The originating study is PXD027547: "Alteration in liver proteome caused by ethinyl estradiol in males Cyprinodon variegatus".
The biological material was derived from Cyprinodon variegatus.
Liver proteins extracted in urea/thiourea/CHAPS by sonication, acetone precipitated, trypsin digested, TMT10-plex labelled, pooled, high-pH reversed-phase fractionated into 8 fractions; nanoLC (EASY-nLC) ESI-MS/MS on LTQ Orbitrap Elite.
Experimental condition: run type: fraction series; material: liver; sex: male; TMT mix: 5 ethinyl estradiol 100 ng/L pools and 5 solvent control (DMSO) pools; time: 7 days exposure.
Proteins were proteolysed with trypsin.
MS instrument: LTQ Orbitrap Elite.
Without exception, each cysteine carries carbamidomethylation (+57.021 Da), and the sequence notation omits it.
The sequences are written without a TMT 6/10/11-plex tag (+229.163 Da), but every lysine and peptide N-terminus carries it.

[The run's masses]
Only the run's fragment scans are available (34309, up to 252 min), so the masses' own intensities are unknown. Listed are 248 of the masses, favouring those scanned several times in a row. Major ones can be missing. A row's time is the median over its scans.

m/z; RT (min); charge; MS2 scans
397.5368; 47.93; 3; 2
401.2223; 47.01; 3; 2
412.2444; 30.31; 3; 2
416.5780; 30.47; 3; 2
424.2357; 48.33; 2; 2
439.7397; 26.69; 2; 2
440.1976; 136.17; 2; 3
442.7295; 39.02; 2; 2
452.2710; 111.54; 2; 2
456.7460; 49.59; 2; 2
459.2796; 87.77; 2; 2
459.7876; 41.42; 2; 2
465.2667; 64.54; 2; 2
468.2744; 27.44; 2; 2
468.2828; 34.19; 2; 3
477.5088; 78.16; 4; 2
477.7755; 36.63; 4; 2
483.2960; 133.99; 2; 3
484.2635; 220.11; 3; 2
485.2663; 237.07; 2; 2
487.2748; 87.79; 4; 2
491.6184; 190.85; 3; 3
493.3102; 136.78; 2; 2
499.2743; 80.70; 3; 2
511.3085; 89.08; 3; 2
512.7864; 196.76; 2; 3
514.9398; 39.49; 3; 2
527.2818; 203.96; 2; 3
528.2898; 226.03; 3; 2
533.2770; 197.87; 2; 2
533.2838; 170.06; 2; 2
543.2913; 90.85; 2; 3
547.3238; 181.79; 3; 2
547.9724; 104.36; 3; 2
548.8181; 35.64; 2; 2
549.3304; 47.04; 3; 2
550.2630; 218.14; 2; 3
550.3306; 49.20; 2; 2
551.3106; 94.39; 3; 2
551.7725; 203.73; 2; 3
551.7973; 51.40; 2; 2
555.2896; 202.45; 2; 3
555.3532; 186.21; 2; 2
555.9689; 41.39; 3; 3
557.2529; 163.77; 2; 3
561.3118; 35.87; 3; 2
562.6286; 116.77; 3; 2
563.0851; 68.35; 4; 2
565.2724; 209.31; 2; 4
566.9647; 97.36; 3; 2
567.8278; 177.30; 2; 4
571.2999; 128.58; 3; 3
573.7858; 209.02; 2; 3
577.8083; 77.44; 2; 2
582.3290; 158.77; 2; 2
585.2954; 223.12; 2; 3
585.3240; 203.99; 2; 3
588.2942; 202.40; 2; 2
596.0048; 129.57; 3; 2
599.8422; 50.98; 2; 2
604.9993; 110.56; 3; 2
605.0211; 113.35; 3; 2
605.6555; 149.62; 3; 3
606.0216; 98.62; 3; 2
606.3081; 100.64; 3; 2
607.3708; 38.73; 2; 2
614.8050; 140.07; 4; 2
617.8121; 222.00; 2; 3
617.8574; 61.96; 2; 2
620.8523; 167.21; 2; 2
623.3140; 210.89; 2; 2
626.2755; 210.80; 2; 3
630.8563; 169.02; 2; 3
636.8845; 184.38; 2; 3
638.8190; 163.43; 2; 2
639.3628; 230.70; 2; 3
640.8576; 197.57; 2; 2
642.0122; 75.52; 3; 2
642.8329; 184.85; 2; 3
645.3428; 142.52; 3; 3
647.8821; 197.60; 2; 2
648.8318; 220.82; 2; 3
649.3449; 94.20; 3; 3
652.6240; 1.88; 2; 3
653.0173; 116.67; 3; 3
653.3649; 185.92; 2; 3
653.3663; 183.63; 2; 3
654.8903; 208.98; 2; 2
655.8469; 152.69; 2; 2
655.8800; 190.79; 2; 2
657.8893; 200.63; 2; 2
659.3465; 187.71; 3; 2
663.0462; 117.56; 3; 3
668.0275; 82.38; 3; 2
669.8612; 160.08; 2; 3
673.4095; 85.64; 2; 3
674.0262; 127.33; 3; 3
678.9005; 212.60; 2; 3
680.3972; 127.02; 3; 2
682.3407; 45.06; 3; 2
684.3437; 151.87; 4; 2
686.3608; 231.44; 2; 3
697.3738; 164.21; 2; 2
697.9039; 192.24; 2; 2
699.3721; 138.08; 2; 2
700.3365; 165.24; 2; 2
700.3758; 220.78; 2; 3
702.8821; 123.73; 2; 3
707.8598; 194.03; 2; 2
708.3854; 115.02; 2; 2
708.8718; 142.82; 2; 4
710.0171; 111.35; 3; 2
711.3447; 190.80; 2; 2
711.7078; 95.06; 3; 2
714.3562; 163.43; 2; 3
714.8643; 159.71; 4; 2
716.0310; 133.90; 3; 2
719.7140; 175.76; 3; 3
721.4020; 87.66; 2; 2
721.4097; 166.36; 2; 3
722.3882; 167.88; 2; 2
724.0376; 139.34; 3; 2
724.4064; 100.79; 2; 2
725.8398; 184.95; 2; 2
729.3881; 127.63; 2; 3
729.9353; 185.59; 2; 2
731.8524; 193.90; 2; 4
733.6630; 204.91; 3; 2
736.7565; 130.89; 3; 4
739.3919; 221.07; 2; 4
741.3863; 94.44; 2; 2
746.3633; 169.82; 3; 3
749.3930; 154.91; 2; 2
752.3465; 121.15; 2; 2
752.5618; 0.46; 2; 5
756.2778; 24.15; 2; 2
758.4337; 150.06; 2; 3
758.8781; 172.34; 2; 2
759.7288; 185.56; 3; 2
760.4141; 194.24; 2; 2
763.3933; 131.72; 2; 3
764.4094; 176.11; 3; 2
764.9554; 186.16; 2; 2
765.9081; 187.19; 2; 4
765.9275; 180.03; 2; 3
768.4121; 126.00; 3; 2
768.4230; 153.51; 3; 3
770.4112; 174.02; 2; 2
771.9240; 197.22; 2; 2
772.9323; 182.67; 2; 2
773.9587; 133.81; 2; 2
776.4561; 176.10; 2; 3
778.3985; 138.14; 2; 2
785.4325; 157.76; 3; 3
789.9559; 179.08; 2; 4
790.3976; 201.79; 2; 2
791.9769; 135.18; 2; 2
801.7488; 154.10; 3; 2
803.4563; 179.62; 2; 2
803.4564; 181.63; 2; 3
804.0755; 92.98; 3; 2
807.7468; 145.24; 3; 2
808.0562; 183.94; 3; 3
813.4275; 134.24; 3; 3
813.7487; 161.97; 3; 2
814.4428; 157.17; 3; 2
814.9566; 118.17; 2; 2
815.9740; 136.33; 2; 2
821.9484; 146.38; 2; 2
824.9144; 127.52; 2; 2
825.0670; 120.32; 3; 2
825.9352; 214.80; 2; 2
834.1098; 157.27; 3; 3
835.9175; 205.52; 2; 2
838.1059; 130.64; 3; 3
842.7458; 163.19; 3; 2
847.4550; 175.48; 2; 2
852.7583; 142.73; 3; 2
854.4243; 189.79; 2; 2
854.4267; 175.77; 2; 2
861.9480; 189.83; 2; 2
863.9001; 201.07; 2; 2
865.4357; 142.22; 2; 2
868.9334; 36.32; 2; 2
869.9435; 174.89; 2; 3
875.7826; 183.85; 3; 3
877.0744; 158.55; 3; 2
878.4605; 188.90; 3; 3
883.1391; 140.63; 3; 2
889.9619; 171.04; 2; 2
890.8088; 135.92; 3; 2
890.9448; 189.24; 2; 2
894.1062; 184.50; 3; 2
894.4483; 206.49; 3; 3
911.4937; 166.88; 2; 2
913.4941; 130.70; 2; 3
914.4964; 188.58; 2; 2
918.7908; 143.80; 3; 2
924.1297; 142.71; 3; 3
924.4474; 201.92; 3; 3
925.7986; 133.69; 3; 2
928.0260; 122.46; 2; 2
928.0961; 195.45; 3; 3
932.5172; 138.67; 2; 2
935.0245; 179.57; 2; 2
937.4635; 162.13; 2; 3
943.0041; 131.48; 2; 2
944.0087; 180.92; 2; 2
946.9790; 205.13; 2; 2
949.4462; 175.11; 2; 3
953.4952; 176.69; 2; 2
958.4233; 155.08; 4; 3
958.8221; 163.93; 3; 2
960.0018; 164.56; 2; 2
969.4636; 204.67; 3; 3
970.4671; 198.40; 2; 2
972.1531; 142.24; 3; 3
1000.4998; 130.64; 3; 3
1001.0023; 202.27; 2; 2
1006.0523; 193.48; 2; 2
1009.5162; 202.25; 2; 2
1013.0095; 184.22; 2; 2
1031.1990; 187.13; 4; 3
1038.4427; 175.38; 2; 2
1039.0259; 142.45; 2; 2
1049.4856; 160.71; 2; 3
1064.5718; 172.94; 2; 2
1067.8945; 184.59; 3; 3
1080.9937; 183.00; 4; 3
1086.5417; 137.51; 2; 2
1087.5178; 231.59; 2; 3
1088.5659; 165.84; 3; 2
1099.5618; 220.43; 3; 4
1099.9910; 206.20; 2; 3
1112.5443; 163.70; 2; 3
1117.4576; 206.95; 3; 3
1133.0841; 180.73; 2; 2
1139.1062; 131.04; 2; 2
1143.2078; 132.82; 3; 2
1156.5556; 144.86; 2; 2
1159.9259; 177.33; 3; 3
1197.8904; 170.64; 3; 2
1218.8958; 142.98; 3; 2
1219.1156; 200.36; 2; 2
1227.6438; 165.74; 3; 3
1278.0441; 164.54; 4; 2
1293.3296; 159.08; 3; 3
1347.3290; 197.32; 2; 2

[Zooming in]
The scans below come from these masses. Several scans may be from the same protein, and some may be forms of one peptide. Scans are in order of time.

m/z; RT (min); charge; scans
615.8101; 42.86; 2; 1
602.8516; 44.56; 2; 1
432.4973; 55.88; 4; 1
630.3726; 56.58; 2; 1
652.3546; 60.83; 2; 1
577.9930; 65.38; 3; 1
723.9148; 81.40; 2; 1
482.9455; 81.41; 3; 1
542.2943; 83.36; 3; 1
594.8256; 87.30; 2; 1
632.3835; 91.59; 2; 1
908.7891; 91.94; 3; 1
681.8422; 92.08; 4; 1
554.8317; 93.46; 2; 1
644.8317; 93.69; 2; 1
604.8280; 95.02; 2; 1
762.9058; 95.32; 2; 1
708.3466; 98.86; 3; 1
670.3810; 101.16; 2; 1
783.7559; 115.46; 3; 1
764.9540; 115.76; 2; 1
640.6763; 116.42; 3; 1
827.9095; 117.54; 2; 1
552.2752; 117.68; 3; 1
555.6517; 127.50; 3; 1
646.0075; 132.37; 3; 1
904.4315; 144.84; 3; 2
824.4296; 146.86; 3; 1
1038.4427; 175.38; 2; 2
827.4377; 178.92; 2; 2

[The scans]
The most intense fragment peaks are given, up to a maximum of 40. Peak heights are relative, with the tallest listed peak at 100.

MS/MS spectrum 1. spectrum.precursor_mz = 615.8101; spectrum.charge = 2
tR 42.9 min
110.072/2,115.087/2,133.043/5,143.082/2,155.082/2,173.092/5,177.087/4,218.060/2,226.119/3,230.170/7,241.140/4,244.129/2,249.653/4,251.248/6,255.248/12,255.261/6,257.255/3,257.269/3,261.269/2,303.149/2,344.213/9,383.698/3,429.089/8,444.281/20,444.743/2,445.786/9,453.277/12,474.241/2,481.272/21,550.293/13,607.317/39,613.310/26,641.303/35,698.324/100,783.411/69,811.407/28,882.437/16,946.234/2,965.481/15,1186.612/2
Best match: NHCGIATAAS
Match confidence: 99%
Peak identities:
y2 177.087
b1 344.213
b2 481.272
b3 641.303
b4 698.324
b5 811.407
b6 882.437
b7-H2O 965.481
a2 453.277
a3 613.310
a5 783.411
internal AA-CO 115.087
internal AA 143.082
internal AT-H2O 155.082
internal AT 173.092
internal CG 218.060
internal ATA-H2O 226.119
internal ATA 244.129
imm. H 110.072
imm. C(cam) 133.043
cleaved tag 230.170

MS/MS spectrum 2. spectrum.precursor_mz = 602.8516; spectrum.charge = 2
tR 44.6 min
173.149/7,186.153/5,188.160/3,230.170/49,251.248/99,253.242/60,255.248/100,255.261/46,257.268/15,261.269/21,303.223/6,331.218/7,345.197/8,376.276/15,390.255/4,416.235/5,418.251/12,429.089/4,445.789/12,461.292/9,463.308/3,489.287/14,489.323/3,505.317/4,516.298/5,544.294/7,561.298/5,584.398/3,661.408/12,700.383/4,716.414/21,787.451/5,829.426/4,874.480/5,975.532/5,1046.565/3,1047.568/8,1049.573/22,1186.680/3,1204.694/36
Best match: DAQPTSK
Match confidence: 45%
Also possible: anything else 55%
Peak identities:
y1 376.276
y2 463.308
y4 661.408
b1 345.197
b2 416.235
b3 544.294
b6 829.426
a3 516.298
parent 1204.694
cleaved tag 230.170

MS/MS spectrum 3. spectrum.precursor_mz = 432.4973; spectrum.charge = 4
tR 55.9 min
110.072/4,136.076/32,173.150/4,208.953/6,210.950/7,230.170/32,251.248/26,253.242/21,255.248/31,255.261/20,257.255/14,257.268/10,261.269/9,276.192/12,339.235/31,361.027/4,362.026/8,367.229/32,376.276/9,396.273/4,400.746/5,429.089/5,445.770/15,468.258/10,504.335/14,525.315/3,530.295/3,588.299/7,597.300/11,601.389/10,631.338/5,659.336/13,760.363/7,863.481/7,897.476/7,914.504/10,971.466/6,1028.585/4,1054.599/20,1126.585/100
Best match: HYEVRPDPAGK
Match confidence: 99%
Peak identities:
y1 376.276
y3 504.335
y4 601.389
b1 367.229
b2 530.295
b3 659.336
b5 914.504
b7 1126.585
b5-NH3 897.476
a1 339.235
a3 631.338
internal VRPD 468.258
imm. H 110.072
imm. Y 136.076
cleaved tag 230.170

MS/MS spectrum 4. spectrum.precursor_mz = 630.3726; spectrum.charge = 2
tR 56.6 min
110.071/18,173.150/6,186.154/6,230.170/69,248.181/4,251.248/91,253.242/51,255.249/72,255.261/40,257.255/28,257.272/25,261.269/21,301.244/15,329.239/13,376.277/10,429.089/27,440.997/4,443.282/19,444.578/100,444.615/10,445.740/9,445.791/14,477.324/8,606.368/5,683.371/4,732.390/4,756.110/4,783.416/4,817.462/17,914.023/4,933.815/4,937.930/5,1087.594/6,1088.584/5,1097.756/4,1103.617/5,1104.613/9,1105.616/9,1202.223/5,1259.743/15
Best match: VNPNETK
Match confidence: 70%
Also possible: anything else 30%
Peak identities:
y1 376.277
y2 477.324
y3 606.368
y5 817.462
b1 329.239
b2 443.282
b5 783.416
a1 301.244
parent 1259.743
cleaved tag 230.170

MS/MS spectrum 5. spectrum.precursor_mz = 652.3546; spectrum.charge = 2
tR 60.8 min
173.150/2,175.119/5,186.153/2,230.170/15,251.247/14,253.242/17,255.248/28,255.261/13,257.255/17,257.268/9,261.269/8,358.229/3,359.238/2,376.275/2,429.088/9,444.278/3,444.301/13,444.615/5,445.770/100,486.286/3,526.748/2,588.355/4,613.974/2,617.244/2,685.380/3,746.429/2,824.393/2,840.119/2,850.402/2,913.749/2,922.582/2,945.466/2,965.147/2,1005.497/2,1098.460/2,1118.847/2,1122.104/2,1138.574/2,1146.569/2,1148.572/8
Best match: QQAQMEAIR
Match confidence: 90%
Peak identities:
y1 175.119
y3 359.238
b1 358.229
b2 486.286
b4 685.380
b6 945.466
cleaved tag 230.170

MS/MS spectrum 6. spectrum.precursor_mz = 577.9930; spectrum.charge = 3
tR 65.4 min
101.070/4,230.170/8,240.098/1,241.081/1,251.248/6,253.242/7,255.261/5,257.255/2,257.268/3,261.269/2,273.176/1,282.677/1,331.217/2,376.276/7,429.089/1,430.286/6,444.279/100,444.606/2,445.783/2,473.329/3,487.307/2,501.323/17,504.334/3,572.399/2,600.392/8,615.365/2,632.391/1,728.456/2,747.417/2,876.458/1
Best match: TVAVQQEDQQK
Match confidence: 99%
Peak identities:
y1 376.276
y2 504.334
y3 632.391
y4 747.417
y5 876.458
b1 331.217
b2 430.286
b3 501.323
b4 600.392
b5 728.456
y2-NH3 487.307
y3-NH3 615.365
a3 473.329
a4 572.399
imm. Q 101.070
cleaved tag 230.170

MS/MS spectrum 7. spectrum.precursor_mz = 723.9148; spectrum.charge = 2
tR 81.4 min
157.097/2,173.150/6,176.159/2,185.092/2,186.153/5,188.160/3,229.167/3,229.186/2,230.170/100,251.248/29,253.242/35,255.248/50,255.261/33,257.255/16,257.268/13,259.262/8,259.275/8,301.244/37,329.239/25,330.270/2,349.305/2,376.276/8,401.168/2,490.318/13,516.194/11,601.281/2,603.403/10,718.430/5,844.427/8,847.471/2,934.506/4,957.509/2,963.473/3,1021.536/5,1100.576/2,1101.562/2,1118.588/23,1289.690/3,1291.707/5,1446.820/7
Best match: VPSSEDINK
Match confidence: 99%
Peak identities:
y1 376.276
y2 490.318
y3 603.403
y4 718.430
y5 847.471
y6 934.506
y7 1021.536
y8 1118.588
b1 329.239
b6 844.427
b7 957.509
y8-H2O 1100.576
y8-NH3 1101.562
a1 301.244
parent 1446.820
internal PSSE 401.168
internal PSSED 516.194
cleaved tag 230.170

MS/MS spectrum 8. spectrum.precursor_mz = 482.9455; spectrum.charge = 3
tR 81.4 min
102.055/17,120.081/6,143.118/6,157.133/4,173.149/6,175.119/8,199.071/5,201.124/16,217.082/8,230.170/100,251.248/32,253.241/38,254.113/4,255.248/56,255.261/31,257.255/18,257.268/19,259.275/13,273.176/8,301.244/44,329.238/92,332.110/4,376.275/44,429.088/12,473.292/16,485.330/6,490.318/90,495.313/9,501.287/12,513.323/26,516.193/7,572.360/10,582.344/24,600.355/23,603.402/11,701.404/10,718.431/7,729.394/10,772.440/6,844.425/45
The same neutral mass as scan 7, in a different charge state and at about the same time. Recurring here: scan 7's b1, b6, y1, y2, y3 and y4.
Best match: VPSSEDINK
Match confidence: 99%
Peak identities:
y1 376.275
y2 490.318
y3 603.402
y4 718.431
b1 329.238
b3 513.323
b4 600.355
b5 729.394
b6 844.425
y2-NH3 473.292
y4-NH3 701.404
b3-H2O 495.313
b4-H2O 582.344
a1 301.244
a3 485.330
a4 572.360
internal SE-H2O 199.071
internal SE 217.082
internal SED 332.110
internal PSSED 516.193
imm. E 102.055
cleaved tag 230.170

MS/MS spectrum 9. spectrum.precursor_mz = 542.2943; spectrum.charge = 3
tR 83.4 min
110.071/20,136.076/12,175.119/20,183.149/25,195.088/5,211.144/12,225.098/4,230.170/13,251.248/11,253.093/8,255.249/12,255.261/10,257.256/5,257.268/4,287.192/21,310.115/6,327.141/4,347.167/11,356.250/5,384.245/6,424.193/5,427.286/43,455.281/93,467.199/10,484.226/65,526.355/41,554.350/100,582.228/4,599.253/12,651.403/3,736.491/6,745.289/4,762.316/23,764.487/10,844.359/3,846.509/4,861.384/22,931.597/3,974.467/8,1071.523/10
Best match: GPAVPIVYDHGDR
Match confidence: 99%
Peak identities:
y1 175.119
y3 347.167
y4 484.226
y5 599.253
y6 762.316
y7 861.384
y8 974.467
y9 1071.523
b1 287.192
b2 384.245
b3 455.281
b4 554.350
b5 651.403
b6 764.487
y4-NH3 467.199
y5-NH3 582.228
y6-NH3 745.289
y7-NH3 844.359
a2 356.250
a3 427.286
a4 526.355
a6 736.491
internal PI-CO 183.149
internal HG 195.088
internal PI 211.144
internal DH-CO 225.098
internal DH 253.093
internal DHG 310.115
imm. H 110.071
imm. Y 136.076
cleaved tag 230.170

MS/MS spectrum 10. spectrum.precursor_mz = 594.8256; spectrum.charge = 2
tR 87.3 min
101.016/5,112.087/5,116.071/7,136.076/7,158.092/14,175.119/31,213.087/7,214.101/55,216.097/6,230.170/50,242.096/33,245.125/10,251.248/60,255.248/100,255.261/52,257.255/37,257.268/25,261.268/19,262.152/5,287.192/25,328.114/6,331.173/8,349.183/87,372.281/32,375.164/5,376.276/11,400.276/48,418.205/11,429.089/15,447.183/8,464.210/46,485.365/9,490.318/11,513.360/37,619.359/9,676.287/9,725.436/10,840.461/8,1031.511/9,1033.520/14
Best match: GLLPDN[+0.9840]SSR
Match confidence: 99%
Peak identities:
y1 175.119
y2 262.152
y3 349.183
y4 464.210
y6 676.287
b1 287.192
b2 400.276
b3 513.360
b5 725.436
b6 840.461
y1-NH3 158.092
y2-NH3 245.125
y3-H2O 331.173
y4-NH3 447.183
a2 372.281
a3 485.365
internal PD 213.087
internal PDN[+0.9840] 328.114
imm. R-NH3 112.087
cleaved tag 230.170

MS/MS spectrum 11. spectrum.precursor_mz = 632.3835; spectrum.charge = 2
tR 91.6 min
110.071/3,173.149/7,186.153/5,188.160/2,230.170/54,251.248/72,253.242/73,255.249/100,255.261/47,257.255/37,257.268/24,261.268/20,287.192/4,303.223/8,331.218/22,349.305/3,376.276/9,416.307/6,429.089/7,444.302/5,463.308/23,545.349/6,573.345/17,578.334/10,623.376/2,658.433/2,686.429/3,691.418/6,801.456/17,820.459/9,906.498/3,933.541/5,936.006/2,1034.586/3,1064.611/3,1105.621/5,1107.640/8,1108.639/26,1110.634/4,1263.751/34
Best match: TIELDSK
Match confidence: 99%
Peak identities:
y1 376.276
y2 463.308
y3 578.334
y4 691.418
y5 820.459
y6 933.541
b1 331.218
b2 444.302
b3 573.345
b4 686.429
b5 801.456
a1 303.223
a2 416.307
a3 545.349
a4 658.433
parent-H2O^2 623.376
parent 1263.751
cleaved tag 230.170

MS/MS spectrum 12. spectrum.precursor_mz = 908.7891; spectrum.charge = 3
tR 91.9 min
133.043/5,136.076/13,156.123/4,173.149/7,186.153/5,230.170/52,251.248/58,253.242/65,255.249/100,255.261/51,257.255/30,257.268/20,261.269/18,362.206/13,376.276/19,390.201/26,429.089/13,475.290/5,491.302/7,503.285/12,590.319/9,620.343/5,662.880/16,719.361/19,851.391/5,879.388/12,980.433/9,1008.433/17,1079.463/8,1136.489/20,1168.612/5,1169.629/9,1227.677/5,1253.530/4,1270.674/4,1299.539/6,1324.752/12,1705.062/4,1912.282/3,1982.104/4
Best match: CISECEAGYTPSYKEDK
Match confidence: 99%
Peak identities:
y1 376.276
y2 491.302
y3 620.343
y7 1324.752
y7^2 662.880
b1 390.201
b2 503.285
b3 590.319
b4 719.361
b5 879.388
b6 1008.433
b7 1079.463
b8 1136.489
a1 362.206
a2 475.290
a5 851.391
a6 980.433
imm. C(cam) 133.043
imm. Y 136.076
cleaved tag 230.170

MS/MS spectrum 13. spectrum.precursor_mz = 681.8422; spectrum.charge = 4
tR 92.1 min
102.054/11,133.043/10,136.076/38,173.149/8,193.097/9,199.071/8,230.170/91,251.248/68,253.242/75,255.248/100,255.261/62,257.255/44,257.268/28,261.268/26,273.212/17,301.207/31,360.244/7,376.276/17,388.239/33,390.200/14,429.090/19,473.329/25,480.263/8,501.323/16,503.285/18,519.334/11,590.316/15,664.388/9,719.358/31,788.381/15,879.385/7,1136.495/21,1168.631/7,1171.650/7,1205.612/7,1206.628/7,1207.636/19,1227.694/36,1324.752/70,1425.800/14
The same neutral mass as scan 12, at another charge and at about the same time. Recurring here: scan 12's b1, b2, b3, b4, b5, b8, y1 and y7.
Best match: CISECEAGYTPSYKEDK
Match confidence: 99%
Peak identities:
y1 376.276
y6 1227.694
y7 1324.752
y8 1425.800
b1 390.200
b2 503.285
b3 590.316
b4 719.358
b5 879.385
b8 1136.495
imm. E 102.054
imm. C(cam) 133.043
imm. Y 136.076
cleaved tag 230.170

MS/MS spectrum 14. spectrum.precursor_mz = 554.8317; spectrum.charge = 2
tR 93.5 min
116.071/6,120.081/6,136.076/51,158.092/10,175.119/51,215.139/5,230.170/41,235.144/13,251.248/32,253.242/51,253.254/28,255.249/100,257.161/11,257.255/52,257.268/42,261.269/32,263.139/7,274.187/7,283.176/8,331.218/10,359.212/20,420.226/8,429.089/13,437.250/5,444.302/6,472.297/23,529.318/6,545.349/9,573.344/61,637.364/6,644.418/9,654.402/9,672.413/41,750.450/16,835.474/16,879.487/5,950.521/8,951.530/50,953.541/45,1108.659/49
Best match: ELTVYVR
Match confidence: 65%
Also possible: ELTYVVR 10%; anything else 25%
Peak identities for the first candidate:
y1 175.119
y2 274.187
y3 437.250
y5 637.364
y6 750.450
b1 359.212
b2 472.297
b3 573.344
b4 672.413
b5 835.474
y1-NH3 158.092
y2-NH3 257.161
y3-NH3 420.226
b4-H2O 654.402
a1 331.218
a2 444.302
a3 545.349
a4 644.418
parent 1108.659
imm. Y 136.076
cleaved tag 230.170

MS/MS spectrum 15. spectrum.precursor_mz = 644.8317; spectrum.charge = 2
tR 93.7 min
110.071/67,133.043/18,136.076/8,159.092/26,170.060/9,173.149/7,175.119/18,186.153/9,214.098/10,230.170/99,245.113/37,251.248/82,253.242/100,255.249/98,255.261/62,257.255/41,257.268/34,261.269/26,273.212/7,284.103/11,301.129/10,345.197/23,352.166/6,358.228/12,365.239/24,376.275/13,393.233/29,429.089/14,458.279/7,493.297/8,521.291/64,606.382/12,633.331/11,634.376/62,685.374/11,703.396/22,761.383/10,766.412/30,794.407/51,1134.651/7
Best match: GAYICIHPE
Match confidence: 98%
Peak identities:
y2 245.113
b2 358.228
b3 521.291
b4 634.376
b5 794.407
a3 493.297
a4 606.382
a5 766.412
imm. H 110.071
imm. C(cam) 133.043
imm. Y 136.076
cleaved tag 230.170

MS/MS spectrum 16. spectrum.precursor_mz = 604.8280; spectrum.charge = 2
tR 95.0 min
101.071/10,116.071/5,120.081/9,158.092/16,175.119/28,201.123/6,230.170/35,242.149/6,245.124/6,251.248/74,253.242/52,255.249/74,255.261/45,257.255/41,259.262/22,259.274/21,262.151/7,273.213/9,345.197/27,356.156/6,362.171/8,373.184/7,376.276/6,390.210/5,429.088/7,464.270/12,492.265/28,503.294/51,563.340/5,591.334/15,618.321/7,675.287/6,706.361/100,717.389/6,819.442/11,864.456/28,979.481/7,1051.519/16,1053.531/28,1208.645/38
Best match: DFVDIQSR
Match confidence: 99%
Peak identities:
y1 175.119
y2 262.151
y3 390.210
y4 503.294
y5 618.321
y6 717.389
y7 864.456
b1 345.197
b2 492.265
b3 591.334
b4 706.361
b5 819.442
y1-NH3 158.092
y2-NH3 245.124
y3-NH3 373.184
a2 464.270
a3 563.340
parent 1208.645
internal IQ 242.149
internal FVD 362.171
imm. Q 101.071
imm. F 120.081
cleaved tag 230.170

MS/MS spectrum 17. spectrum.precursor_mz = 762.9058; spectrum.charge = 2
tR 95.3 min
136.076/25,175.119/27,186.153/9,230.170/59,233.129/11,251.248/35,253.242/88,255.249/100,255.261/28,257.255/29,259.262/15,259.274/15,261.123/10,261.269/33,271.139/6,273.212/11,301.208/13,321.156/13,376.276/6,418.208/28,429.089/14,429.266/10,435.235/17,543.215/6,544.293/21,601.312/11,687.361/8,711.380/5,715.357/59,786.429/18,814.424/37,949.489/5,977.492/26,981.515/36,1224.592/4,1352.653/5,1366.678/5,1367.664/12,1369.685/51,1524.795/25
Best match: AQDGNVYIPYR
Match confidence: 99%
Peak identities:
y1 175.119
y3 435.235
y5 711.380
y8 981.515
y10 1224.592
b1 301.208
b2 429.266
b3 544.293
b4 601.312
b5 715.357
b6 814.424
b7 977.492
y2-NH3 321.156
y3-NH3 418.208
a1 273.212
a5 687.361
a6 786.429
a7 949.489
parent 1524.795
internal GNV 271.139
imm. Y 136.076
cleaved tag 230.170

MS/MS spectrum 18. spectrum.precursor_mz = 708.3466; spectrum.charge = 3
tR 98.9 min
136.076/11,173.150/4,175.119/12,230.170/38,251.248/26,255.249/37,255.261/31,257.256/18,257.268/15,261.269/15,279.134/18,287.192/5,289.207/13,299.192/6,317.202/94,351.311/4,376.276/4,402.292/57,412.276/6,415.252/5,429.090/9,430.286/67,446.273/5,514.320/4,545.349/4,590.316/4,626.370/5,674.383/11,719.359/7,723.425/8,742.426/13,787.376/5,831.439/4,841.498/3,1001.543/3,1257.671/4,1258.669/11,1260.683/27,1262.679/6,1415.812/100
Compared with scan 13, the neutral mass is about 601.32 Da lighter. The peaks in common include that scan's b3, b4 and y1. Shifted by that mass: scan 13's y6 to 626.370 (y3 here), y7 to 723.425 (y4 here).
Best match: CISECEAGYTPSYK
Match confidence: 65%
Also possible: anything else 35%
Peak identities:
y1 376.276
y3 626.370
y4 723.425
b3 590.316
b4 719.359
imm. Y 136.076
cleaved tag 230.170

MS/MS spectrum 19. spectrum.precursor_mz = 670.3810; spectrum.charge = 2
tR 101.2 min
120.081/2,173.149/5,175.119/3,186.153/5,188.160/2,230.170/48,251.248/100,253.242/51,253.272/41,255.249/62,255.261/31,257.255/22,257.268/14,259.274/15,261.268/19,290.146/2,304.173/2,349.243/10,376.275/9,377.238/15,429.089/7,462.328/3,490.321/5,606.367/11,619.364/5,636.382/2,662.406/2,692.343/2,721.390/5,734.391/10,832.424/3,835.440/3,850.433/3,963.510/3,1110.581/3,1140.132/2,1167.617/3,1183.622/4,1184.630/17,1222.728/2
Best match: FLEDTEK
Match confidence: 99%
Peak identities:
y1 376.275
y3 606.367
y4 721.390
y5 850.433
y6 963.510
b1 377.238
b2 490.321
b3 619.364
b4 734.391
b5 835.440
y5-H2O 832.424
a1 349.243
a2 462.328
imm. F 120.081
cleaved tag 230.170

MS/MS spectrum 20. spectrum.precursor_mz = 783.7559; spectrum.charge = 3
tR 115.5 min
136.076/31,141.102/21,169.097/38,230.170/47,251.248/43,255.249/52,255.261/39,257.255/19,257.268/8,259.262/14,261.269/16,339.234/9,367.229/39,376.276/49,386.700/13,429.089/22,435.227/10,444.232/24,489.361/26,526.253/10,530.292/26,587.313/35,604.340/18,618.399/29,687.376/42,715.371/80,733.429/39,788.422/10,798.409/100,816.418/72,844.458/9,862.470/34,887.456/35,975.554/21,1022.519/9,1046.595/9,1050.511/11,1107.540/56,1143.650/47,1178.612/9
Best match: HYGQTAYGVPALEDEIK
Match confidence: 99%
Peak identities:
y1 376.276
y2 489.361
y3 618.399
y4 733.429
y5 862.470
y6 975.554
y7 1046.595
y8 1143.650
b1 367.229
b2 530.292
b3 587.313
b4 715.371
b5 816.418
b6 887.456
b6^2 444.232
b7 1050.511
b8 1107.540
y5-H2O 844.458
b5-H2O 798.409
b6-H2O^2 435.227
a1 339.234
a4 687.376
a5 788.422
a7 1022.519
internal PA-CO 141.102
internal PA 169.097
internal PALED 526.253
imm. Y 136.076
cleaved tag 230.170

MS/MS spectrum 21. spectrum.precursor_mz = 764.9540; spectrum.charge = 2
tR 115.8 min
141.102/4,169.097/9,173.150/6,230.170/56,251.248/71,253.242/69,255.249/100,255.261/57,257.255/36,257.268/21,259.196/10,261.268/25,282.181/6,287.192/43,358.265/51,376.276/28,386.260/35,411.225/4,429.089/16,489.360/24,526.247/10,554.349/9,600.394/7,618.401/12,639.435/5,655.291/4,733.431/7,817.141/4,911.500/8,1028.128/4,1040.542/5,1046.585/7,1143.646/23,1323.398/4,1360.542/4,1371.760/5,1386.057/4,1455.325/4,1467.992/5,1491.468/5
Relative to scan 20, the neutral mass is about 820.35 Da lighter. Shared peaks include scan 20's y1, y2, y3, y4, y7 and y8. Shifted by that mass: scan 20's b8 to 287.192 (b1 here).
Best match: GVPALEDEIK
Match confidence: 99%
Peak identities:
y1 376.276
y2 489.360
y3 618.401
y4 733.431
y7 1046.585
y8 1143.646
b1 287.192
b2 386.260
b4 554.349
b7 911.500
b8 1040.542
y3-H2O 600.394
a1 259.196
a2 358.265
internal PAL 282.181
internal PALE 411.225
internal PALED 526.247
internal PALEDE 655.291
cleaved tag 230.170

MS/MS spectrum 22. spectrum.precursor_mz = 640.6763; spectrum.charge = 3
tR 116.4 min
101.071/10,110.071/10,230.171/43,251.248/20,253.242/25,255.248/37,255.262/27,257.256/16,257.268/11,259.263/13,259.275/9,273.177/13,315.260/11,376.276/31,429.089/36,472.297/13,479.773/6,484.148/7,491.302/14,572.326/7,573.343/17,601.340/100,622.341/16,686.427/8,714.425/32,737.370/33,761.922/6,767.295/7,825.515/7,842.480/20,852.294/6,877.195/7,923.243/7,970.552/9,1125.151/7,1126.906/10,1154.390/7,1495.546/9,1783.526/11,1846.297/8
Best match: IEEIQQNVDMDK
Match confidence: 99%
Peak identities:
y1 376.276
y2 491.302
y3 622.341
y4 737.370
b2 472.297
b3 601.340
b4 714.425
b5 842.480
a1 315.260
a3 573.343
a4 686.427
imm. Q 101.071
cleaved tag 230.171

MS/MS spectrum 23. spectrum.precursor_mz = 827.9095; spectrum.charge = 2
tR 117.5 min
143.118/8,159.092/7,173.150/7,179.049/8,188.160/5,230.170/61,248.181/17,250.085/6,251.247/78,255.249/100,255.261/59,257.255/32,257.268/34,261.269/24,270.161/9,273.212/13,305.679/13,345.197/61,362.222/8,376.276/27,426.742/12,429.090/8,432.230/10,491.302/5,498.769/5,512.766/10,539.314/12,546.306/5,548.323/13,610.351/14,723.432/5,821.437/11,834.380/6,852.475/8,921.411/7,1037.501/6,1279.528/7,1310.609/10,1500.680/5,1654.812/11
Best match: N[+0.9840]SWSESWGDK
Match confidence: 99%
Peak identities:
y1 376.276
y2 491.302
y3 548.323
y5 821.437
y7 1037.501
y9 1310.609
b1 345.197
b2 432.230
b5 834.380
b6 921.411
b9 1279.528
parent 1654.812
imm. W 159.092
cleaved tag 230.170

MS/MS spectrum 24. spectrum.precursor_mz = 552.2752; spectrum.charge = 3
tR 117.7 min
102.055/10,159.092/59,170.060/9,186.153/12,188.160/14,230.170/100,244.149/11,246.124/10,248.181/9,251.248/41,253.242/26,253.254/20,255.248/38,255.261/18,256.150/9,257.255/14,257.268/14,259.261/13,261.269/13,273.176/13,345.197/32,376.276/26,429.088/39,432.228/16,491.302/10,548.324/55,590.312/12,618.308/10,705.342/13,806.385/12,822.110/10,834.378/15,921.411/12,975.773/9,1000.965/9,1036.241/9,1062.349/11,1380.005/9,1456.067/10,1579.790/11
Same neutral mass as scan 23, at another charge and at about the same time. Shared peaks include scan 23's b1, b2, b5, b6, y1, y2 and y3.
Best match: N[+0.9840]SWSESWGDK
Match confidence: 99%
Peak identities:
y1 376.276
y2 491.302
y3 548.324
b1 345.197
b2 432.228
b3 618.308
b4 705.342
b5 834.378
b6 921.411
a3 590.312
a5 806.385
imm. E 102.055
imm. W 159.092
cleaved tag 230.170

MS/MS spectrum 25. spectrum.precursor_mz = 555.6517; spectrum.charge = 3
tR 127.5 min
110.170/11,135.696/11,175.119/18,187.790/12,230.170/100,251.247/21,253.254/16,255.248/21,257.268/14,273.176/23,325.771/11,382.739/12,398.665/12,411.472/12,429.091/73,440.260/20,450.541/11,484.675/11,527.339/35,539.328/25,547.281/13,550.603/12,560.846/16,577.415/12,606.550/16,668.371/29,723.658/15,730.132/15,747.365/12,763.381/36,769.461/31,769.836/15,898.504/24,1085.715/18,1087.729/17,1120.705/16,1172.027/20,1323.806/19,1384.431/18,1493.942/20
Best match: PLSIEEVEVAPPR
Match confidence: 99%
Peak identities:
y1 175.119
y4 440.260
y5 539.328
y6 668.371
b3 527.339
b5 769.461
b6 898.504
cleaved tag 230.170

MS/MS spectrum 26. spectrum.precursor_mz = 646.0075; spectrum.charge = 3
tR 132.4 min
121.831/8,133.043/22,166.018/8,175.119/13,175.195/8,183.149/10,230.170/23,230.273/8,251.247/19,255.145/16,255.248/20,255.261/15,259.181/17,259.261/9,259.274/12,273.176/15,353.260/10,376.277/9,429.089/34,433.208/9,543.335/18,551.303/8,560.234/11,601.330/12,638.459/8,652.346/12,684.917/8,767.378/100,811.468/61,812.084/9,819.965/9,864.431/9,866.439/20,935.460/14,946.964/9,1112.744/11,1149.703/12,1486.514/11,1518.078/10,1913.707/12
Best match: AYSTDVCVPLSELPR
Match confidence: 99%
Peak identities:
y1 175.119
y5 601.330
y7 811.468
b3 551.303
b4 652.346
b5 767.378
b6 866.439
y2-NH3 255.145
imm. C(cam) 133.043
cleaved tag 230.170

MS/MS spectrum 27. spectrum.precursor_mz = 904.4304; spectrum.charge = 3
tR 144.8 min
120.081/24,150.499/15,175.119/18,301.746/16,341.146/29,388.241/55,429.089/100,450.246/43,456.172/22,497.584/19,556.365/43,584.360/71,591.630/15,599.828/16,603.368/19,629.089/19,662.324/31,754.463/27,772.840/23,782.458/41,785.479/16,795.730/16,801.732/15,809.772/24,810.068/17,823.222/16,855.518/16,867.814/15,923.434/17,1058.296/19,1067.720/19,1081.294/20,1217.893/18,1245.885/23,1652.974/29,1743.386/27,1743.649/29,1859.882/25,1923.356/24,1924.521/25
Best match: ASPVPTPGADDTFTSDNFPDFQR
Match confidence: 90%
Peak identities:
y1 175.119
y3 450.246
y5 662.324
y7 923.434
b2 388.241
b4 584.360
b6 782.458
a4 556.365
a6 754.463
internal PGAD 341.146
internal PGADD 456.172
imm. F 120.081

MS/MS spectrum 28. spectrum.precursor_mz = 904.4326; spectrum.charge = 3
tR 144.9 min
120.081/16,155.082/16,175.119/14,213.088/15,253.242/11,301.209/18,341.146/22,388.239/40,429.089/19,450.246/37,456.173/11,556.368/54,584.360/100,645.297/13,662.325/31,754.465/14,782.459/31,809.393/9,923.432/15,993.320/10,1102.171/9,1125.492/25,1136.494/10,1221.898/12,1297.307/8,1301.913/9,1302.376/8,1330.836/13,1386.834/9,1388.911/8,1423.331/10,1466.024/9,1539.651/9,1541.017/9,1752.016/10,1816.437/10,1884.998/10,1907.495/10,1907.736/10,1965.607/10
The same precursor as scan 27 and at about the same time. Recurring here: scan 27's b2, b4, b6, y1, y3, y5 and y7.
Best match: ASPVPTPGADDTFTSDNFPDFQR
Match confidence: 90%
Peak identities:
y1 175.119
y3 450.246
y5 662.325
y6 809.393
y7 923.432
y9 1125.492
b1 301.209
b2 388.239
b4 584.360
b6 782.459
y5-NH3 645.297
a4 556.368
a6 754.465
internal PG 155.082
internal PD 213.088
internal PGAD 341.146
internal PGADD 456.173
imm. F 120.081

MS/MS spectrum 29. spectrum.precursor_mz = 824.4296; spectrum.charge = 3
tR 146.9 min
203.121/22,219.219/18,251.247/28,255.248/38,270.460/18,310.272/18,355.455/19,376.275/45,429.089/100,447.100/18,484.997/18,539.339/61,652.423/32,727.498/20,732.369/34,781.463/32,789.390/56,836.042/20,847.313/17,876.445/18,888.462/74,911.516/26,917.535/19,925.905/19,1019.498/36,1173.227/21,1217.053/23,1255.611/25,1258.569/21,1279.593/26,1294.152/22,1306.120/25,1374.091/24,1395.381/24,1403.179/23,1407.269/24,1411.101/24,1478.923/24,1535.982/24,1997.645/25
Best match: ETSGQGVMVNDLTEELYK
Match confidence: 90%
Peak identities:
y1 376.275
y2 539.339
y3 652.423
y4 781.463
b5 732.369
b6 789.390
b7 888.462
b8 1019.498

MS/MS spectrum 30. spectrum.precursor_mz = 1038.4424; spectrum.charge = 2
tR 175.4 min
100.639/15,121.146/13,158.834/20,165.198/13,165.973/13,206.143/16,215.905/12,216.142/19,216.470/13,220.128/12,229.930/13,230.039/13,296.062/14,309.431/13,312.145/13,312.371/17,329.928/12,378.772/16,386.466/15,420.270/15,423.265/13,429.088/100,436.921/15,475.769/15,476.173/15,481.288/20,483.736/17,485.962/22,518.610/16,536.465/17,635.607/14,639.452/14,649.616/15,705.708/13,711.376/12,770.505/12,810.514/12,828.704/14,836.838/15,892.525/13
Best match: no peptide assigned

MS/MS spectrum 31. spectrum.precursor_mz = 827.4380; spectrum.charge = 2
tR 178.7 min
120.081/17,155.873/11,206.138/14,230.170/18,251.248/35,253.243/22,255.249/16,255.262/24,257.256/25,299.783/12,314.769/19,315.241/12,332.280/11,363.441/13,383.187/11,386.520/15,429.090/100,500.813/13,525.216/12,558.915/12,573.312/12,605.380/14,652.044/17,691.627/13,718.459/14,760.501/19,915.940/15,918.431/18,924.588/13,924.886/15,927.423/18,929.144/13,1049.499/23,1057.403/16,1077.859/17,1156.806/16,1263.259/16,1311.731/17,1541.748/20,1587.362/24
Best match: IYVINNEICMR
Match confidence: 30%
Also possible: anything else 70%
Peak identities:
y8 1049.499
b3 605.380
b4 718.459
cleaved tag 230.170

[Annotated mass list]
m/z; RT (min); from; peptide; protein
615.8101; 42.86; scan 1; NHCGIATAAS; Zgc:174153 (A0A3Q2E593)
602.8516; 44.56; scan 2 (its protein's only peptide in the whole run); DAQPTSK (only a guess); Myosin, heavy chain b (A0A3Q2CWY5), if the peptide is right (rests on one peptide)
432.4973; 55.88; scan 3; HYEVRPDPAGK; Cytochrome P450 family 27 subfamily A member 3 (A0A3Q2EI31)
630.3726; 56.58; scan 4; VNPNETK (uncertain); Leukocyte elastase inhibitor (A0A3Q2CFD5), if the peptide is right
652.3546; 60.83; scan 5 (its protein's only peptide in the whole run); QQAQMEAIR; Chorein N-terminal domain-containing protein (A0A3Q2C9F4) (rests on one peptide)
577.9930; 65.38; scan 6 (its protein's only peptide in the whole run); TVAVQQEDQQK; Solute carrier family 13 member 5a (A0A3Q2E0U1) (rests on one peptide)
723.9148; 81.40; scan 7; VPSSEDINK; Cytochrome P450 family 27 subfamily A member 3 (A0A3Q2EI31)
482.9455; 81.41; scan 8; VPSSEDINK; Cytochrome P450 family 27 subfamily A member 3 (A0A3Q2EI31)
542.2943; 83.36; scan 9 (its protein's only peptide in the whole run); GPAVPIVYDHGDR; Intelectin 1 (A0A3Q2DX12) (rests on one peptide)
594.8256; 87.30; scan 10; GLLPDN[+0.9840]SSR; S-(hydroxymethyl)glutathione dehydrogenase (A0A3Q2DLU3)
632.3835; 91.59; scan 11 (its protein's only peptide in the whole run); TIELDSK; Ras-related protein Rab-1A-like (A0A3Q2EED1) (rests on one peptide)
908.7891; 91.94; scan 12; CISECEAGYTPSYKEDK; Cathepsin B (A0A3Q2CT51)
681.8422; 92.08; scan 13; CISECEAGYTPSYKEDK; Cathepsin B (A0A3Q2CT51)
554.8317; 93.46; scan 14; ELTVYVR (uncertain); -
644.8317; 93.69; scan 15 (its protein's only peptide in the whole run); GAYICIHPE; Rapunzel 5 (A0A3Q2CU75) (rests on one peptide)
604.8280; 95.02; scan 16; DFVDIQSR; Metalloendopeptidase (A0A3Q2D018)
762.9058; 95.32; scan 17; AQDGNVYIPYR; Metalloendopeptidase (A0A3Q2D018)
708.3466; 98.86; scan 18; CISECEAGYTPSYK (uncertain); Cathepsin B (A0A3Q2CT51), if the peptide is right
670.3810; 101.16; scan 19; FLEDTEK; Leukocyte elastase inhibitor (A0A3Q2CFD5)
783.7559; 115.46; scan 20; HYGQTAYGVPALEDEIK; Cathepsin B (A0A3Q2CT51)
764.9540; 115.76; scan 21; GVPALEDEIK; Cathepsin B (A0A3Q2CT51)
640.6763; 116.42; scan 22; IEEIQQNVDMDK; Cytochrome P450 family 27 subfamily A member 3 (A0A3Q2EI31)
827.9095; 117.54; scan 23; N[+0.9840]SWSESWGDK; Zgc:174153 (A0A3Q2E593)
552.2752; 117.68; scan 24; N[+0.9840]SWSESWGDK; Zgc:174153 (A0A3Q2E593)
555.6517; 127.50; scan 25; PLSIEEVEVAPPR; S-(hydroxymethyl)glutathione dehydrogenase (A0A3Q2DLU3)
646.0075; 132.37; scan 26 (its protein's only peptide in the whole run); AYSTDVCVPLSELPR; Probable D-lactate dehydrogenase, mitochondrial (A0A3Q2G332) (rests on one peptide)
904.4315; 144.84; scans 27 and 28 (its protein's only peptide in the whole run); ASPVPTPGADDTFTSDNFPDFQR; AMP deaminase (A0A3Q2EIC3) (rests on one peptide)
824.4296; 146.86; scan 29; ETSGQGVMVNDLTEELYK; Cytochrome P450 family 27 subfamily A member 3 (A0A3Q2EI31)
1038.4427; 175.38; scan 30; not assigned; -
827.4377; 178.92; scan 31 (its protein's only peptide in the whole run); IYVINNEICMR (only a guess); Microfibril associated protein 5 (A0A3Q2C6V4), if the peptide is right (rests on one peptide)

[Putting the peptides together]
- Scans 1, 23 and 24: 2 peptides of Zgc:174153 (A0A3Q2E593). These scans cover residues 303-312 and 323-332 of its 336 residues.
- Scans 3, 7, 8, 22 and 29: 4 peptides of Cytochrome P450 family 27 subfamily A member 3 (A0A3Q2EI31). These scans cover residues 191-208, 287-298, 368-376 and 489-499 of its 533 residues.
- Scans 10 and 25: 2 peptides of S-(hydroxymethyl)glutathione dehydrogenase (A0A3Q2DLU3). These scans cover residues 21-33 and 123-131 of its 376 residues.
- Scans 12, 13, 20 and 21: 3 peptides of Cathepsin B (A0A3Q2CT51). These scans cover residues 206-239 of its 335 residues. Scan 18 may belong here too.
- Scans 16 and 17: 2 peptides of Metalloendopeptidase (A0A3Q2D018). These scans cover residues 85-95 and 131-138 of its 285 residues.